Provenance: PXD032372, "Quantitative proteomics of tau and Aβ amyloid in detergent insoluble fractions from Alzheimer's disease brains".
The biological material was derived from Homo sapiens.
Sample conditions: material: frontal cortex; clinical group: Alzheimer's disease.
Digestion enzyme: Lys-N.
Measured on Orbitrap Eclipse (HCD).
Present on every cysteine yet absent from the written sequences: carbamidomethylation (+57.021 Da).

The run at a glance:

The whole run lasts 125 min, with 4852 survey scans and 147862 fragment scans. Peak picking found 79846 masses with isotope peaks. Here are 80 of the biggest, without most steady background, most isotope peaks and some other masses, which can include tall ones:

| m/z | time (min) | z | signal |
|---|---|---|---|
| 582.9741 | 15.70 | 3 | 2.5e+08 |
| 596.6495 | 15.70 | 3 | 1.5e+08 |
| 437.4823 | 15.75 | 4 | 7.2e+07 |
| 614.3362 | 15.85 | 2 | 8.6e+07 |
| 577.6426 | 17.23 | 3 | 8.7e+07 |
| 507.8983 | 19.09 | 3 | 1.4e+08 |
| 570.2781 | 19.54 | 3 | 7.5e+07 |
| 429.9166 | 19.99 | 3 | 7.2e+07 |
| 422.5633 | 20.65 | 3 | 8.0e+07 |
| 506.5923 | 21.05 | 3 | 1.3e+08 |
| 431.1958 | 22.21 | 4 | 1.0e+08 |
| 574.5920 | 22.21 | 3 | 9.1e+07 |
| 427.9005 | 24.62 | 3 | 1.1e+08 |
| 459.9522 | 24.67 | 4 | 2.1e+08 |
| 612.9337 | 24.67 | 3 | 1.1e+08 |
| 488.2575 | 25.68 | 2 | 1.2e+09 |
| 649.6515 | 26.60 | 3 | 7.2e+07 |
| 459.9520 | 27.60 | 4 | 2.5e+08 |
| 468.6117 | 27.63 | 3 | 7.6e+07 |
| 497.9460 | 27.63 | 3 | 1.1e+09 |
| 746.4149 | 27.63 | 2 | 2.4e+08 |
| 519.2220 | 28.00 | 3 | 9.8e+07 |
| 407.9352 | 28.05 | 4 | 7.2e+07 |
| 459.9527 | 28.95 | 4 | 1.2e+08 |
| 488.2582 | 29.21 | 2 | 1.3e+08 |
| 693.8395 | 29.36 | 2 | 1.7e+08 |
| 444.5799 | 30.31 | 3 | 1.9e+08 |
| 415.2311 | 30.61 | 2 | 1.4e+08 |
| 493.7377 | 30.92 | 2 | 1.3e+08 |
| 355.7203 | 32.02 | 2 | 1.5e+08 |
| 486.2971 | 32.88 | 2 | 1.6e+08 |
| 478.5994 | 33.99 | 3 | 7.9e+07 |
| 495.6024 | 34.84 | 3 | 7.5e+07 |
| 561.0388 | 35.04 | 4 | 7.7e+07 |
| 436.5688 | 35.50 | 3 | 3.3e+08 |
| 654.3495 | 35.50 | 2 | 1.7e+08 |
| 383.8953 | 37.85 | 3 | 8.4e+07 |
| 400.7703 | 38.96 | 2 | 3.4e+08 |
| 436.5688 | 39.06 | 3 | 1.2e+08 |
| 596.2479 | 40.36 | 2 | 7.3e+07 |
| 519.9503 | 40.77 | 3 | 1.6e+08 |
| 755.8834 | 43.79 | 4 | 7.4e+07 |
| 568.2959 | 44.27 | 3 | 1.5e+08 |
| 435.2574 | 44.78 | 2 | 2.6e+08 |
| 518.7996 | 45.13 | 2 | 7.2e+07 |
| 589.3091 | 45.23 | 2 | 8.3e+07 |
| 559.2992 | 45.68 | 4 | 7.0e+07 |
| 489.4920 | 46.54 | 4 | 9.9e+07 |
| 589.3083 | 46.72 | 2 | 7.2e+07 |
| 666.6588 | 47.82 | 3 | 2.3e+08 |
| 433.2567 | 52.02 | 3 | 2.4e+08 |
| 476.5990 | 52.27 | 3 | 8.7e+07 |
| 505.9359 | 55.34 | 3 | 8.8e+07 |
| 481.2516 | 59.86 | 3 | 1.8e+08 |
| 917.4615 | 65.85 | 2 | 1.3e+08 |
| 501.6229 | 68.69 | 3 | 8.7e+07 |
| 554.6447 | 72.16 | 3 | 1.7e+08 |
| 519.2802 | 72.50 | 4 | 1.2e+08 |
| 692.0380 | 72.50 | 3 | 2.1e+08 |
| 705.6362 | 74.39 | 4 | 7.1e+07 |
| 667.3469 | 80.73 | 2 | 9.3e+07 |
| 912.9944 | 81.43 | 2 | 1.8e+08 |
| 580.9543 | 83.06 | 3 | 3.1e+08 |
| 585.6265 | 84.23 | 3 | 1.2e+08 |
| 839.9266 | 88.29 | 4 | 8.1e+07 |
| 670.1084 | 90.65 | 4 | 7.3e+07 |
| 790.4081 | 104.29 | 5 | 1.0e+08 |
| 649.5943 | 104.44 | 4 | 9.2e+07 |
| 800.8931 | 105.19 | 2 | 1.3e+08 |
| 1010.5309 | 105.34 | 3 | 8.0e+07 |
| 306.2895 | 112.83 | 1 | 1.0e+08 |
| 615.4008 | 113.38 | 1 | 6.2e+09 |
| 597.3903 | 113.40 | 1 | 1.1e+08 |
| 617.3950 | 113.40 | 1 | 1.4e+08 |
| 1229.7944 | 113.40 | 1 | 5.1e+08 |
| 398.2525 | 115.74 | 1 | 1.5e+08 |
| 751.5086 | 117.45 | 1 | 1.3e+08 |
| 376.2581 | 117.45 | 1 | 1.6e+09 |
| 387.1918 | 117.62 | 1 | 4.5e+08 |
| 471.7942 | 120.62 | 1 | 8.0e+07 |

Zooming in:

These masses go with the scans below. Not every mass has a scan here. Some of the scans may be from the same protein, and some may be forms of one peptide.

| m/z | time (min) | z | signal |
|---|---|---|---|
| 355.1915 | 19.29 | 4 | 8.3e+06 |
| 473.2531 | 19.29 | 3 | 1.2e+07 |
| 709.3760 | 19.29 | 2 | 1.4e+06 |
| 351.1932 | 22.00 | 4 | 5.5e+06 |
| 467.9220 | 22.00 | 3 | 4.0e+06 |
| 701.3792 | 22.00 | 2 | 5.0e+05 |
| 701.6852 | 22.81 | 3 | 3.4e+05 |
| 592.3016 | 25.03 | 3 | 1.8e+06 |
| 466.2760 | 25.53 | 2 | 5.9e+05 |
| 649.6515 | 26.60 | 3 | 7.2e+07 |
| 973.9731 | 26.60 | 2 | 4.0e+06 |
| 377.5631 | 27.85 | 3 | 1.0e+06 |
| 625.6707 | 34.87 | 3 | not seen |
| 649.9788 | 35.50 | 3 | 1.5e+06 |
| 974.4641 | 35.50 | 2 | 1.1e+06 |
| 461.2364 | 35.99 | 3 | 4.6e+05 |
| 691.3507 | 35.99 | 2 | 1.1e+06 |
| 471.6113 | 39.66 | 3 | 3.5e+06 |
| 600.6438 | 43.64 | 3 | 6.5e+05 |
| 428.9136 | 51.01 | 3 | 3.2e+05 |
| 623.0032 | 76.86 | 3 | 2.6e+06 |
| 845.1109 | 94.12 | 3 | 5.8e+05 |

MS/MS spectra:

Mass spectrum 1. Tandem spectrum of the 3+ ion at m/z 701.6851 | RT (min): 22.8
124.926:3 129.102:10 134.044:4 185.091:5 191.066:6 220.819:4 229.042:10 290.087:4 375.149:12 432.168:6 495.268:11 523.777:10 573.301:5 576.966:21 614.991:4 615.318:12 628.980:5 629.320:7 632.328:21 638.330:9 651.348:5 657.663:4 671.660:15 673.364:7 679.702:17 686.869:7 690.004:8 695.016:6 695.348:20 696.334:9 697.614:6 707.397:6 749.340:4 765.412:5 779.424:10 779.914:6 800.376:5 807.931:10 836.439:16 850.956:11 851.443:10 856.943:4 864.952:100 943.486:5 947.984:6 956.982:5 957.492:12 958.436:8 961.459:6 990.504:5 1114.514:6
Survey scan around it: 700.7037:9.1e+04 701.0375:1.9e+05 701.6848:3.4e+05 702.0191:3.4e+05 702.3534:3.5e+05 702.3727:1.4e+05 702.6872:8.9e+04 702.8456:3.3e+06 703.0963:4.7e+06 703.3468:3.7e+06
Assignment: RKGPGPGGPGGAGVARGGAGGGPSGD, 90%
Identified fragments: 134.044 (y1+), 185.091 (internal PS), 191.066 (y2+), 375.149 (y4+), 432.168 (y5+), 495.268 (b12++), 523.777 (b13++), 573.301 (b14++), 686.869 (b16++), 707.397 (b8+), 779.424 (b19++), 807.931 (b20++), 836.439 (b21++), 864.952 (b22++), 947.984 (b24-H2O++), 956.982 (b24++), 958.436 (y12+), 1114.514 (y14+)

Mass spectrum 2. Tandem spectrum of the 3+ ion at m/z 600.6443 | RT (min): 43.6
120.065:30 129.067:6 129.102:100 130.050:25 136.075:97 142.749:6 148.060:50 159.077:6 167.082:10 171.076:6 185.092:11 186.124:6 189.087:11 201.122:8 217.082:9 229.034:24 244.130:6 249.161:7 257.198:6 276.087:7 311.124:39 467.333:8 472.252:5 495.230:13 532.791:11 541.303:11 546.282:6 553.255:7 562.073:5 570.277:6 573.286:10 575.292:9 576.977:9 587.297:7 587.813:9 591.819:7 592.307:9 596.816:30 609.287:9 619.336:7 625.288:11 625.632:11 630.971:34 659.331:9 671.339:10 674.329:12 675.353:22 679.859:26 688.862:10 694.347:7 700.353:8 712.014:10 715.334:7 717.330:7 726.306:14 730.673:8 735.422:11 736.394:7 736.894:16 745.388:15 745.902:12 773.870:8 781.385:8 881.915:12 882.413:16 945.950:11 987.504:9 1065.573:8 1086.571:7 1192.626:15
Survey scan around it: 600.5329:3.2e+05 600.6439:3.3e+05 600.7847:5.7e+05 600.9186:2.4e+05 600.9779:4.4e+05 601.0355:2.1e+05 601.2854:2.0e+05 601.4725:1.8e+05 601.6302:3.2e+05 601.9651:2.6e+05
Assignment: KKPLPGNAEEQPSLYE, 90%
Identified fragments: 129.102 (b2++), 130.050 (y1-H2O+), 136.075 (imm Y), 148.060 (y1+), 167.082 (internal PS-H2O), 185.092 (internal PS), 201.122 (internal SL), 257.198 (b2+), 311.124 (y2+), 467.333 (b4+), 532.791 (b10++), 587.813 (b11-H2O++), 596.816 (b11++), 679.859 (b13-H2O++), 688.862 (b13++), 736.394 (b14-H2O++), 736.894 (b14-NH3++), 1192.626 (b11+)

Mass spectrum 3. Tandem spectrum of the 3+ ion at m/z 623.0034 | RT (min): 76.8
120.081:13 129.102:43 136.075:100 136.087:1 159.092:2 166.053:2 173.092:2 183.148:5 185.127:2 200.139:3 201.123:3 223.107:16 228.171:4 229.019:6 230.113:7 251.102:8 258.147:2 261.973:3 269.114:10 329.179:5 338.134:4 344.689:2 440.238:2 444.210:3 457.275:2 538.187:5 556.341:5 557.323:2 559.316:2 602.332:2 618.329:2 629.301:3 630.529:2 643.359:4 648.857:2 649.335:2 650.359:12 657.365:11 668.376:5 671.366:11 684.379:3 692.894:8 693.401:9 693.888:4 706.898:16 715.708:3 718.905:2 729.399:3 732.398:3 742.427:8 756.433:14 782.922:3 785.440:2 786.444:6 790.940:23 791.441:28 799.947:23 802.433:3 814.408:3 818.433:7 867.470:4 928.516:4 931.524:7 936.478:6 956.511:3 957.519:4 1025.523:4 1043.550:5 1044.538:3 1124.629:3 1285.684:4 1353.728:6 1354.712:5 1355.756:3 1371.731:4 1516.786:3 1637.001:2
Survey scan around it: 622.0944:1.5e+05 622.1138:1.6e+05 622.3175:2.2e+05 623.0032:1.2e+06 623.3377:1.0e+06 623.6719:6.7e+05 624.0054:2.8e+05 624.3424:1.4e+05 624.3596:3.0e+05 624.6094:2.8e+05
Assignment: KVTQVDFLPREVVSYS, 99%
Identified fragments: 120.081 (imm F), 136.075 (imm Y), 201.123 (internal VT), 228.171 (b2+), 230.113 (internal TQ), 251.102 (y2-H2O+), 269.114 (y2+), 329.179 (internal VTQ), 338.134 (y3-H2O+), 444.210 (internal TQVD), 457.275 (b4+), 556.341 (b5+), 648.857 (b11-NH3++), 657.365 (b11++), 668.376 (internal PREVVS), 671.366 (b6+), 706.898 (b12++), 756.433 (b13++), 790.940 (b14-H2O++), 791.441 (b14-NH3++), 799.947 (b14++), 818.433 (b7+), 931.524 (b8+), 936.478 (y8+)

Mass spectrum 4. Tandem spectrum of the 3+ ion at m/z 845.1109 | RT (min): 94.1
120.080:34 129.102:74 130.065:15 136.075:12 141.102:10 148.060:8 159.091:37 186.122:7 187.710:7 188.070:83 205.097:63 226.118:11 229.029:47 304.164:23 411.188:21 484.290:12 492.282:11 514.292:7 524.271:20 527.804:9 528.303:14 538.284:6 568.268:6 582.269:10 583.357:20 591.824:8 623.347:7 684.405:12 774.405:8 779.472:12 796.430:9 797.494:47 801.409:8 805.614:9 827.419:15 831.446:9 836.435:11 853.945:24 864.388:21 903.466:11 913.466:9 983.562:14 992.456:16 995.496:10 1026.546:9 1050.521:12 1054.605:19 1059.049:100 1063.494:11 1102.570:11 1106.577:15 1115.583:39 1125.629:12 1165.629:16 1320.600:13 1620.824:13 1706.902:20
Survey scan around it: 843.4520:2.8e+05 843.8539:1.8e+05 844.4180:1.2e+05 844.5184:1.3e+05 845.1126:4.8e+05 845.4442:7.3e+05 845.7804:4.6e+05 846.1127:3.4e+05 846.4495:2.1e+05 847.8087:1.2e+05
Assignment: KAGQVVTIWAAGAGATHSPPTDLVW, 99%
Identified fragments: 120.080 (b3-H2O++), 159.091 (imm W), 205.097 (y1+), 304.164 (y2+), 411.188 (internal PPTD), 484.290 (b5+), 492.282 (b9++), 524.271 (internal PPTDL), 527.804 (b10++), 583.357 (b6+), 591.824 (b12++), 684.405 (b7+), 779.472 (b8-H2O+), 797.494 (b8+), 827.419 (y7+), 853.945 (b18++), 983.562 (b9+), 1050.521 (b22-NH3++), 1054.605 (b10+), 1059.049 (b22++), 1106.577 (b23-H2O++), 1115.583 (b23++), 1125.629 (b11+), 1165.629 (b12-NH3+), 1706.902 (b18+)

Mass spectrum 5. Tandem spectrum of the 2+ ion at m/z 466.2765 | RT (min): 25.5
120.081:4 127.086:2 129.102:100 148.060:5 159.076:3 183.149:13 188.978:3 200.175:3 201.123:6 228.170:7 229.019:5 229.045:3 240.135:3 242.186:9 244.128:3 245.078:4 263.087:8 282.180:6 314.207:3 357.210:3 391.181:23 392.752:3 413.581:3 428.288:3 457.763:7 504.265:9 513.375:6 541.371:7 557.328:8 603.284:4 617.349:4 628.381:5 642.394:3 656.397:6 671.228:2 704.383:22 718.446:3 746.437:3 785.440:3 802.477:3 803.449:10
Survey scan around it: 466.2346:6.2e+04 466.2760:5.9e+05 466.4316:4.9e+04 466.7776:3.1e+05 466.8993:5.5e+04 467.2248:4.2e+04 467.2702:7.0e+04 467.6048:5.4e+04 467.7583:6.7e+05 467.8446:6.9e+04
Assignment: KVSLIKDE, 99%
Identified fragments: 148.060 (y1+), 200.175 (a2+), 228.170 (b2+), 245.078 (y2-H2O+), 263.087 (y2+), 314.207 (internal SLI), 357.210 (internal IKD), 391.181 (y3+), 392.752 (b7++), 428.288 (b4+), 457.763 (p-NH3++), 504.265 (y4+), 513.375 (a5+), 541.371 (b5+), 617.349 (y5+), 704.383 (y6+), 785.440 (y7-H2O+), 803.449 (y7+)

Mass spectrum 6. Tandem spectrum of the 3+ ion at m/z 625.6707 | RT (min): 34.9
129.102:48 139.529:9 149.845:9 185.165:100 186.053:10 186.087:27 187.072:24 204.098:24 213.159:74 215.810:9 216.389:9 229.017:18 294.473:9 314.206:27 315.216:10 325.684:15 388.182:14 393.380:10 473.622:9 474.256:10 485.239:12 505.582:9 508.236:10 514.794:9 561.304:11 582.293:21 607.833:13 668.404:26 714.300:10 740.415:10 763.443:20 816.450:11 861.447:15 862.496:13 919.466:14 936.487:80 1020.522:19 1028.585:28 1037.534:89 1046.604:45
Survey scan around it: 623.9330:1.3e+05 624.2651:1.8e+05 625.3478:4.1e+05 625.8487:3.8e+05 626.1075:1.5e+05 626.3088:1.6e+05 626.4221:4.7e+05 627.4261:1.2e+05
Assignment: none found

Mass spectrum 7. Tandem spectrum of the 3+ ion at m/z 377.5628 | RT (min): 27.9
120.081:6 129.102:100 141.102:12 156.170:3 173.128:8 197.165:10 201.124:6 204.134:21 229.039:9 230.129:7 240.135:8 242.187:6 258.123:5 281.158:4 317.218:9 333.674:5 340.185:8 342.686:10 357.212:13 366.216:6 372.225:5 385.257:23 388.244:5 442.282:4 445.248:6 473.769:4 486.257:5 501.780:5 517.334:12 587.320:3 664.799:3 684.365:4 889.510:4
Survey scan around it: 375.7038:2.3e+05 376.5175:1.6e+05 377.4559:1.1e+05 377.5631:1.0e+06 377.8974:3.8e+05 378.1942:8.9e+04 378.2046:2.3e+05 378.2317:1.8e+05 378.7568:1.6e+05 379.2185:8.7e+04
Assignment: KIDEKSLIKG, 98%
Identified fragments: 204.134 (y2+), 242.187 (b2+), 317.218 (y3+), 340.185 (b3-NH3+), 342.686 (b6-NH3++), 357.212 (b3+), 445.248 (y8++), 486.257 (b4+), 517.334 (y5+), 684.365 (b6-NH3+), 889.510 (y8+)

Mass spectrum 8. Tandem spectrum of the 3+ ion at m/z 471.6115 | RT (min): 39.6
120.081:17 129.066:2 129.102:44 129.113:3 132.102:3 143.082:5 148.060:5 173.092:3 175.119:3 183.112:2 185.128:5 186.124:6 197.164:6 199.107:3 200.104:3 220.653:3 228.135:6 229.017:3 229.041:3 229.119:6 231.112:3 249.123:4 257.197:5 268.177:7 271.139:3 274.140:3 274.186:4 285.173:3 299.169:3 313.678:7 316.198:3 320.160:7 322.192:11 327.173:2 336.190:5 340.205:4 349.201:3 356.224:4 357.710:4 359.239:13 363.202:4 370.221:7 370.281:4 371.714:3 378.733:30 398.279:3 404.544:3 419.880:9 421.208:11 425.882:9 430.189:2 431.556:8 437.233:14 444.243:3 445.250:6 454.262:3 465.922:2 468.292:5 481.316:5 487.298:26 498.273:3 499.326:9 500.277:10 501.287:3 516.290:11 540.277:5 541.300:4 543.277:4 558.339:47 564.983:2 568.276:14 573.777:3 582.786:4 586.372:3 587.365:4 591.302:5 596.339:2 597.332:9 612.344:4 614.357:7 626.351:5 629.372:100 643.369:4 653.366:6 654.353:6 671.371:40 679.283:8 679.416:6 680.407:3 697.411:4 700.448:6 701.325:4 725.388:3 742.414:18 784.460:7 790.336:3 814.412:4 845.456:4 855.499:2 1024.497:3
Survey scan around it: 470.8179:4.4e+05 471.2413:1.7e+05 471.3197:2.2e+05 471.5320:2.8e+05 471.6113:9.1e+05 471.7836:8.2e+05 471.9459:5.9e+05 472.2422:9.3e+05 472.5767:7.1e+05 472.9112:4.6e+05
Assignment: KKEGDLIAAQARL, 99%
Identified fragments: 129.102 (b2++), 129.113 (imm R), 132.102 (y1+), 143.082 (internal AA), 185.128 (internal IA), 200.104 (internal AQ), 229.119 (internal DL), 257.197 (b2+), 271.139 (internal AAQ), 336.190 (b6++), 359.239 (y3+), 487.298 (y4+), 540.277 (b5-H2O+), 558.339 (y5+), 612.344 (y6-NH3+), 629.372 (y6+), 653.366 (b6-H2O+), 654.353 (b6-NH3+), 671.371 (b6+), 784.460 (b7+), 855.499 (b8+)

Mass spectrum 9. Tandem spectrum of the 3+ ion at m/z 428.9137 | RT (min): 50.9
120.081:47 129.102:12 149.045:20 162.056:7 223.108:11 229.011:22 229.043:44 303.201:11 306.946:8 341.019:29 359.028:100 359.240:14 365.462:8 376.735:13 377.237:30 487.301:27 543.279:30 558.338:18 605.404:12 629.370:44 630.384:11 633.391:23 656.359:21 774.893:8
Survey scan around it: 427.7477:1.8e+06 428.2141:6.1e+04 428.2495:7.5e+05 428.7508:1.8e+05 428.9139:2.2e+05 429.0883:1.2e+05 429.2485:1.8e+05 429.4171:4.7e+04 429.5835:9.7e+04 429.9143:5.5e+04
Against scan 8, the neutral mass is about 128.09 Da lighter. Shared peaks include that scan's y3+, y4+, y5+ and y6+. Moved by the same mass: scan 8's b6+ to 543.279 (b5+ here), b7+ to 656.359 (b6+ here).
Assignment: KEGDLIAAQARL, 90%
Identified fragments: 359.240 (y3+), 487.301 (y4+), 543.279 (b5+), 558.338 (y5+), 629.370 (y6+), 656.359 (b6+)

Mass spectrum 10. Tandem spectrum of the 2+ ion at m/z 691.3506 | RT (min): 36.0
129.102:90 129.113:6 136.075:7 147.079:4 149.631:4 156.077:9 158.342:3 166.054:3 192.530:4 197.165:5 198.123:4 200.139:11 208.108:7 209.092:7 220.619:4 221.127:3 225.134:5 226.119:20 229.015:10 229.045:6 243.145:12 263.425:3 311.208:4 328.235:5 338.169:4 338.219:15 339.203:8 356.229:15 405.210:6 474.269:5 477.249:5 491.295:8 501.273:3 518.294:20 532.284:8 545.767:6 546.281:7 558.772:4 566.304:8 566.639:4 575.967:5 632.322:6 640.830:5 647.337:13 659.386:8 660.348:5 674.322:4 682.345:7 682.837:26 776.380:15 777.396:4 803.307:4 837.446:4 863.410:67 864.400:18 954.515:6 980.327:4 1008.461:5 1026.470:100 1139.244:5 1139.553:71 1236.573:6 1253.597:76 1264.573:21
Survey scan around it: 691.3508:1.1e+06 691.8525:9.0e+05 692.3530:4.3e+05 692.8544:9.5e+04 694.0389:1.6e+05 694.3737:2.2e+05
Assignment: KNIYSEELRET, 99%
Identified fragments: 129.113 (imm R), 136.075 (imm Y), 225.134 (b2-H2O+), 226.119 (b2-NH3+), 243.145 (b2+), 328.235 (a3+), 338.219 (b3-H2O+), 339.203 (b3-NH3+), 356.229 (b3+), 405.210 (y3+), 518.294 (y4+), 647.337 (y5+), 682.345 (p-H2O++), 682.837 (p-NH3++), 776.380 (y6+), 863.410 (y7+), 864.400 (b7+), 1008.461 (y8-H2O+), 1026.470 (y8+), 1139.553 (y9+), 1236.573 (y10-NH3+), 1253.597 (y10+)

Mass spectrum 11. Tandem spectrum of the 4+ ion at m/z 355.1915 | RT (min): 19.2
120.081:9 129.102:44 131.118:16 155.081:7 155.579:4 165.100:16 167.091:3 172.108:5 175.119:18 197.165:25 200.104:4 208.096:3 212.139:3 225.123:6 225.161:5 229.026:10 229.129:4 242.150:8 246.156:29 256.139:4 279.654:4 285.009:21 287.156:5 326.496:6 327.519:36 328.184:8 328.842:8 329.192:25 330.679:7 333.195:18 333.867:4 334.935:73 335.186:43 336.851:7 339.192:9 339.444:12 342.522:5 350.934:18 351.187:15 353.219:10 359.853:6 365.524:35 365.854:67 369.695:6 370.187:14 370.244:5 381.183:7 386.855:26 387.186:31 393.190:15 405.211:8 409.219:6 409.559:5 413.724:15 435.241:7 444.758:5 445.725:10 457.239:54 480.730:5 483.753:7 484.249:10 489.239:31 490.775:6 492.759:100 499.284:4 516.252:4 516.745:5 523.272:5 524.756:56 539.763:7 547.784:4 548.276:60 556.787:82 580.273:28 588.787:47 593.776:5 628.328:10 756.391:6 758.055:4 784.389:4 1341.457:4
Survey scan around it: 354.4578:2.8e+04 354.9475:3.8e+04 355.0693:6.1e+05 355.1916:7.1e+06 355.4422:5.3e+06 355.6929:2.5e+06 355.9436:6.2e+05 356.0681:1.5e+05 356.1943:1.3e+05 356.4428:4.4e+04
Assignment: KIQASFRGHM(+15.99)AR, 99%
Identified fragments: 120.081 (imm F), 175.119 (y1+), 212.139 (b4-H2O++), 225.161 (b2-NH3+), 229.129 (y2-NH3+), 246.156 (y2+), 326.496 (y8+++), 329.192 (b6-H2O++), 339.192 (p-CH4SO++++), 339.444 (p-CH4SO++++ 13C), 342.522 (b9+++), 350.934 (p-NH3++++), 351.187 (internal RGH), 353.219 (b3-NH3+), 370.244 (b3+), 393.190 (y3+), 413.724 (y7-CH4SO++), 444.758 (b8++), 445.725 (y7++), 457.239 (y8-CH4SO++), 480.730 (y8-NH3++), 489.239 (y8++), 492.759 (y9-CH4SO++), 516.252 (y9-NH3++), 523.272 (y5-CH4SO+), 524.756 (y9++), 556.787 (y10-CH4SO++), 580.273 (y10-NH3++), 588.787 (y10++)

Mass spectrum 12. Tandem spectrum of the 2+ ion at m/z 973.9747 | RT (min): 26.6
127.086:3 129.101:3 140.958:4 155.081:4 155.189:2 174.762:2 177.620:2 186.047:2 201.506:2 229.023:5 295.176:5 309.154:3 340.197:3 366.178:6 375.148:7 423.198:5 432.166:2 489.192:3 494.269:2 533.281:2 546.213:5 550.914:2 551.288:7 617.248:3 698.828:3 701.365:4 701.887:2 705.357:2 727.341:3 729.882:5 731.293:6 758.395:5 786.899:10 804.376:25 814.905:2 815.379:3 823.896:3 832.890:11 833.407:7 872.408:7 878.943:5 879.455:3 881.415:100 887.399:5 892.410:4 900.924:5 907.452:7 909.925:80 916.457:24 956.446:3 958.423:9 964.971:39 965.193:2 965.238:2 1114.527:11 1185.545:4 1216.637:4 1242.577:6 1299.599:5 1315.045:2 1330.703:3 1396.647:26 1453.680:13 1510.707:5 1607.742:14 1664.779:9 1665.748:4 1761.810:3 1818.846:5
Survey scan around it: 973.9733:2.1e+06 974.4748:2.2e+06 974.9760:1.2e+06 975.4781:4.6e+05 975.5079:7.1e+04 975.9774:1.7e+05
Relative to scan 1, this peptide measures about 156.10 Da lighter. The peaks in common include scan 1's y4+, y5+, y12+ and y14+. Moved by the same mass, divided by the ion's charge: that scan's b8+ to 551.288 (b7+ here), b19++ to 701.365 (b18++ here), b20++ to 729.882 (b19++ here), b21++ to 758.395 (b20++ here), b22++ to 786.899 (b21++ here).
Assignment: KGPGPGGPGGAGVARGGAGGGPSGD, 99%
Identified fragments: 127.086 (internal GP-CO), 155.081 (internal GP), 309.154 (internal GPGP), 340.197 (b4+), 366.178 (internal PGPGG), 375.148 (y4+), 423.198 (internal PGGPGG), 432.166 (y5+), 489.192 (y6+), 494.269 (b6+), 533.281 (b7-H2O+), 546.213 (y7+), 551.288 (b7+), 617.248 (y8+), 698.828 (y18++), 701.365 (b18++), 705.357 (b9+), 727.341 (y19++), 729.882 (b19++), 731.293 (y10+), 758.395 (b20++), 786.899 (b21++), 804.376 (y21++), 823.896 (y22-H2O++), 832.890 (y22++), 872.408 (y23-H2O++), 878.943 (b23++), 881.415 (y23++), 887.399 (y11+), 900.924 (y24-H2O++), 907.452 (b24++), 909.925 (y24++), 958.423 (y12+), 964.971 (p-H2O++), 1114.527 (y14+), 1185.545 (y15+), 1216.637 (b15+), 1242.577 (y16+), 1299.599 (y17+), 1330.703 (b17+), 1396.647 (y18+), 1453.680 (y19+), 1510.707 (y20+), 1607.742 (y21+), 1664.779 (y22+), 1761.810 (y23+), 1818.846 (y24+)

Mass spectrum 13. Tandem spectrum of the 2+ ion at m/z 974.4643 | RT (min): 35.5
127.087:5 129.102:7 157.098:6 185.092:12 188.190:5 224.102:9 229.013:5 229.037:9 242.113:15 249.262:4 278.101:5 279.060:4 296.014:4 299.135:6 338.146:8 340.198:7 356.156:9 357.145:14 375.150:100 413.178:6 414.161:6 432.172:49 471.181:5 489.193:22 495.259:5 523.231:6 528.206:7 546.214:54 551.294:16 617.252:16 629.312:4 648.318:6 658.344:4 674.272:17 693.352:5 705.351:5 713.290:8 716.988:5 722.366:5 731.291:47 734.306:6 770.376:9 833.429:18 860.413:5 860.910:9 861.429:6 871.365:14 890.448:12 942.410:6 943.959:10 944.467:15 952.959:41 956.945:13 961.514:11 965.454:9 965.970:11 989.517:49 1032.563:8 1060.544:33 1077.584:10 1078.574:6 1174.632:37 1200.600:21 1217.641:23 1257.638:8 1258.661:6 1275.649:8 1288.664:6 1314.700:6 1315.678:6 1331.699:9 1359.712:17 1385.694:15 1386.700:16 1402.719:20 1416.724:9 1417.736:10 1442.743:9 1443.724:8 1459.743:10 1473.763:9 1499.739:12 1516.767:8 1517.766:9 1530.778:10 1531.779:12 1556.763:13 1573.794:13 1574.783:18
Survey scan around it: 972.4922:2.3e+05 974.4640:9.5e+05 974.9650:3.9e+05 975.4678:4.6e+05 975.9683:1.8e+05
Relative to scan 12, the neutral mass is about 0.98 Da heavier. Recurring here: that scan's b4+, b7+, y4+, y5+, y6+, y7+, y8+ and y10+. Shifted by that mass: that scan's b15+ to 1217.641, b17+ to 1331.699.
Assignment: KGPGPGGPGGAGVAR(+0.98)GGAGGGPSGD, 90%
Identified fragments: 129.102 (internal GV-CO), 157.098 (internal GV), 185.092 (internal PS), 224.102 (internal GPS-H2O), 242.113 (internal GPS), 278.101 (y3+), 299.135 (internal GGPS), 340.198 (b4+), 357.145 (y4-H2O+), 375.150 (y4+), 414.161 (y5-H2O+), 432.172 (y5+), 471.181 (y6-H2O+), 489.193 (y6+), 495.259 (b13++), 528.206 (y7-H2O+), 546.214 (y7+), 551.294 (b7+), 617.252 (y8+), 629.312 (b16-NH3++), 674.272 (y9+), 693.352 (b18-NH3++), 713.290 (y10-H2O+), 731.291 (y10+), 833.429 (b11+), 871.365 (y11-NH3+), 890.448 (b12+), 965.454 (p-H2O++), 989.517 (b13+), 1032.563 (a14+), 1060.544 (b14+), 1200.600 (b15-NH3+), 1217.641 (b15+), 1257.638 (b16-NH3+), 1331.699 (b17+), 1385.694 (b18-NH3+), 1386.700 (b18-NH3+ 13C), 1402.719 (b18+), 1459.743 (b19+), 1499.739 (b20-NH3+), 1516.767 (b20+), 1517.766 (b20+ 13C), 1556.763 (b21-NH3+), 1573.794 (b21+)

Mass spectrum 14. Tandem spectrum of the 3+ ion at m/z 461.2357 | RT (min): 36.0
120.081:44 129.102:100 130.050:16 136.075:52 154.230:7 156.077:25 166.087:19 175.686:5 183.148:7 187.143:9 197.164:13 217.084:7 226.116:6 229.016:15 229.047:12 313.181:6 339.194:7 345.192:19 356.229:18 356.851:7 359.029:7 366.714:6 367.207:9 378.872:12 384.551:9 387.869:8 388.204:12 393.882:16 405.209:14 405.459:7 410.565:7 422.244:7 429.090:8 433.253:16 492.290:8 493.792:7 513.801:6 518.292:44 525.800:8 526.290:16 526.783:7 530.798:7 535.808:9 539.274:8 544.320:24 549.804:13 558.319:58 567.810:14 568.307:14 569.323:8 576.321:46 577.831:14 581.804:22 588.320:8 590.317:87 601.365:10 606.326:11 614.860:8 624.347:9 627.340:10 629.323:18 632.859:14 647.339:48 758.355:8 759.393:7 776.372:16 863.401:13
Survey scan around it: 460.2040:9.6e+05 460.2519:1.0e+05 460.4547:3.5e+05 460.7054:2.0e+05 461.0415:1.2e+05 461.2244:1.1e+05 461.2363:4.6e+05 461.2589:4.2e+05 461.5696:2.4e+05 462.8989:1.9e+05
Same neutral mass as scan 10, in a different charge state and at about the same time. The peaks in common include scan 10's b3+, y3+, y4+, y5+, y6+ and y7+.
Assignment: KNIYSEELRET, 99%
Identified fragments: 136.075 (imm Y), 226.116 (b2-NH3+), 356.229 (b3+), 405.209 (y3+), 518.292 (y4+), 588.320 (b5-H2O+), 606.326 (b5+), 629.323 (y5-H2O+), 647.339 (y5+), 758.355 (y6-H2O+), 776.372 (y6+), 863.401 (y7+)

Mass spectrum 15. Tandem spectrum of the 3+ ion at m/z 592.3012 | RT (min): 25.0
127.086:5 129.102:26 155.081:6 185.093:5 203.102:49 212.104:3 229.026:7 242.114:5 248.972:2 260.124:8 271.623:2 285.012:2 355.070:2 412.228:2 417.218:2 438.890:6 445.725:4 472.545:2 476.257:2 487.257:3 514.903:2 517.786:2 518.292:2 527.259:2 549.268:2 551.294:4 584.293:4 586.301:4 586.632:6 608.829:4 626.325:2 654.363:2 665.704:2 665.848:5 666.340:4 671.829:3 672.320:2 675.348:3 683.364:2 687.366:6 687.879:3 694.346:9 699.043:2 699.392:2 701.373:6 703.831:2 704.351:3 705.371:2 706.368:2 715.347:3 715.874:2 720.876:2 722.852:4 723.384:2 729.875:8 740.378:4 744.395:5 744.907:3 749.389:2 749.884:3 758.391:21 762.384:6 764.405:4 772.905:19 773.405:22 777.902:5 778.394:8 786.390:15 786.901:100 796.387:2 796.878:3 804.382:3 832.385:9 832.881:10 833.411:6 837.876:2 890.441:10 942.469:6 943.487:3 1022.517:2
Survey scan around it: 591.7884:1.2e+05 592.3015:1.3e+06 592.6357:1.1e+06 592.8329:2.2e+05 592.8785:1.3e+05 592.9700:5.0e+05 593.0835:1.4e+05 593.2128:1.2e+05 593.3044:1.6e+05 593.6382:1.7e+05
Relative to scan 12, this peptide measures about 172.05 Da lighter. Shared peaks include that scan's b7+, b9+, b18++, b19++, b20++ and b21++. Moved by the same mass: that scan's y11+ to 715.347 (y9+ here), y14+ to 942.469 (y12+ here).
Assignment: KGPGPGGPGGAGVARGGAGGGPS, 99%
Identified fragments: 127.086 (internal GP-CO), 155.081 (internal GP), 185.093 (y2-H2O+), 203.102 (y2+), 212.104 (internal GPG), 242.114 (y3-H2O+), 260.124 (y3+), 417.218 (b11++), 445.725 (b12++), 476.257 (b6-H2O+), 527.259 (y14-NH3++), 551.294 (b7+), 586.301 (p-H2O+++), 586.632 (p-NH3+++), 608.829 (b15++), 665.848 (b17++), 687.366 (b9-H2O+), 701.373 (b18++), 705.371 (b9+), 715.347 (y9+), 720.876 (b19-H2O++), 729.875 (b19++), 749.389 (b20-H2O++), 749.884 (b20-NH3++), 758.391 (b20++), 762.384 (b10+), 777.902 (b21-H2O++), 778.394 (b21-NH3++), 786.390 (y10+), 786.901 (b21++), 833.411 (b11+), 890.441 (b12+), 942.469 (y12+)

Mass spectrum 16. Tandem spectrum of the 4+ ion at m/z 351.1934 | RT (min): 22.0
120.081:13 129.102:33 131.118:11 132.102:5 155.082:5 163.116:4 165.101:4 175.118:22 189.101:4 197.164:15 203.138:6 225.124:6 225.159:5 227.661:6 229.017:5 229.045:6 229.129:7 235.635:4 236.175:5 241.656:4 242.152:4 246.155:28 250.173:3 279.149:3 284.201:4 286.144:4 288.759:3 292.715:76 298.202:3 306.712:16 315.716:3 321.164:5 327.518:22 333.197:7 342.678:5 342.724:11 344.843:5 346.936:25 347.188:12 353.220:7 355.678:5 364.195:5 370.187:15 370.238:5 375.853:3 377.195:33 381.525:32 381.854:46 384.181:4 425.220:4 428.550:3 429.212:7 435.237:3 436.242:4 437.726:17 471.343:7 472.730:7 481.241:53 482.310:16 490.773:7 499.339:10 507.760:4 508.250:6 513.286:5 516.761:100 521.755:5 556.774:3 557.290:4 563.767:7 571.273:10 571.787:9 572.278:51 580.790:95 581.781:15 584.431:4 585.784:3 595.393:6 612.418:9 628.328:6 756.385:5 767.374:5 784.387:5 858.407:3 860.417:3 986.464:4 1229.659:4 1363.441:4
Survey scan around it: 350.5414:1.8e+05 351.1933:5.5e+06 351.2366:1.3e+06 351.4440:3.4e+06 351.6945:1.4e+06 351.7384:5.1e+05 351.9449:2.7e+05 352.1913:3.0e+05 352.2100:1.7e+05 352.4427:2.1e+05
Relative to scan 11, this peptide measures about 15.99 Da lighter. Shared peaks include that scan's b3+, y1+ and y2+. Moved by the same mass, divided by the ion's charge: scan 11's y3+ to 377.195, y7++ to 437.726, y8++ to 481.241, y8+++ to 321.164, y9++ to 516.761.
Assignment: KIQASFRGHMAR, 99%
Identified fragments: 120.081 (imm F), 175.118 (y1+), 189.101 (y3++), 225.159 (b2-NH3+), 229.129 (y2-NH3+), 246.155 (y2+), 286.144 (y5++), 321.164 (y8+++), 344.843 (y9+++), 346.936 (p-NH3++++), 347.188 (p-NH3++++ 13C), 353.220 (b3-NH3+), 355.678 (y6-NH3++), 364.195 (y6++), 370.238 (b3+), 377.195 (y3+), 425.220 (y11+++), 429.212 (y7-NH3++), 436.242 (b8-NH3++), 437.726 (y7++), 472.730 (y8-NH3++), 481.241 (y8++), 507.760 (y9-H2O++), 508.250 (y9-NH3++), 513.286 (b9++), 516.761 (y9++), 571.273 (y5+), 571.787 (y10-H2O++), 572.278 (y10-NH3++), 580.790 (y10++), 628.328 (y11-H2O++)

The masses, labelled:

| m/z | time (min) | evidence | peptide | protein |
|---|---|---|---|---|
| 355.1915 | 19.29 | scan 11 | KIQASFRGHM(+15.99)AR | NRGN |
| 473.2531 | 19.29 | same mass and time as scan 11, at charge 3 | KIQASFRGHM(+15.99)AR | NRGN |
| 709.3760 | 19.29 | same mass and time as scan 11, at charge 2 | KIQASFRGHM(+15.99)AR | NRGN |
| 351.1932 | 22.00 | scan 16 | KIQASFRGHMAR | NRGN |
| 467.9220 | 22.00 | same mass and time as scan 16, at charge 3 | KIQASFRGHMAR | NRGN |
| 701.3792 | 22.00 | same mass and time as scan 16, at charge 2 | KIQASFRGHMAR | NRGN |
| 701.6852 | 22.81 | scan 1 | RKGPGPGGPGGAGVARGGAGGGPSGD | NRGN |
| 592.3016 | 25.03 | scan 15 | KGPGPGGPGGAGVARGGAGGGPS | NRGN |
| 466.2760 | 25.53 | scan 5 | KVSLIKDE | STXBP3 |
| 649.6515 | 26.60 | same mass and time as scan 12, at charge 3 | KGPGPGGPGGAGVARGGAGGGPSGD | NRGN |
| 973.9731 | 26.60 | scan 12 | KGPGPGGPGGAGVARGGAGGGPSGD | NRGN |
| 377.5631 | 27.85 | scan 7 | KIDEKSLIKG | STXBP3 |
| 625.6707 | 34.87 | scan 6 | unknown | - |
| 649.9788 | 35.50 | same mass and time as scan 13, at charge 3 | KGPGPGGPGGAGVAR(+0.98)GGAGGGPSGD | NRGN |
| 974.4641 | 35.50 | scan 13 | KGPGPGGPGGAGVAR(+0.98)GGAGGGPSGD | NRGN |
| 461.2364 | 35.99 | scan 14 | KNIYSEELRET | LMNA |
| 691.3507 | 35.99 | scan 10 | KNIYSEELRET | LMNA |
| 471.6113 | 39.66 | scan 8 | KKEGDLIAAQARL | LMNA |
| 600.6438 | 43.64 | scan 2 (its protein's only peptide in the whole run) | KKPLPGNAEEQPSLYE | TMEM35A (rests on one peptide) |
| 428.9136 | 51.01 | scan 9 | KEGDLIAAQARL | LMNA |
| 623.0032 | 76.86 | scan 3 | KVTQVDFLPREVVSYS | DYNC1I1 |
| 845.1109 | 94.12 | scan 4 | KAGQVVTIWAAGAGATHSPPTDLVW | LMNA |

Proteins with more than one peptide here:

- Scans 1, 11, 12, 13, 15 and 16: 4 peptides of Neurogranin (NRGN, Q92686). These scans cover residues 32-43 and 53-78 of its 78 residues.
- Scans 4, 8, 9, 10 and 14: 4 peptides of Prelamin-A/C (LMNA, P02545). These scans cover residues 122-134, 208-218 and 490-514 of its 664 residues.
- Scans 5 and 7: 2 peptides of Syntaxin-binding protein 3 (STXBP3, O00186). These scans cover residues 220-229 and 585-592 of its 592 residues.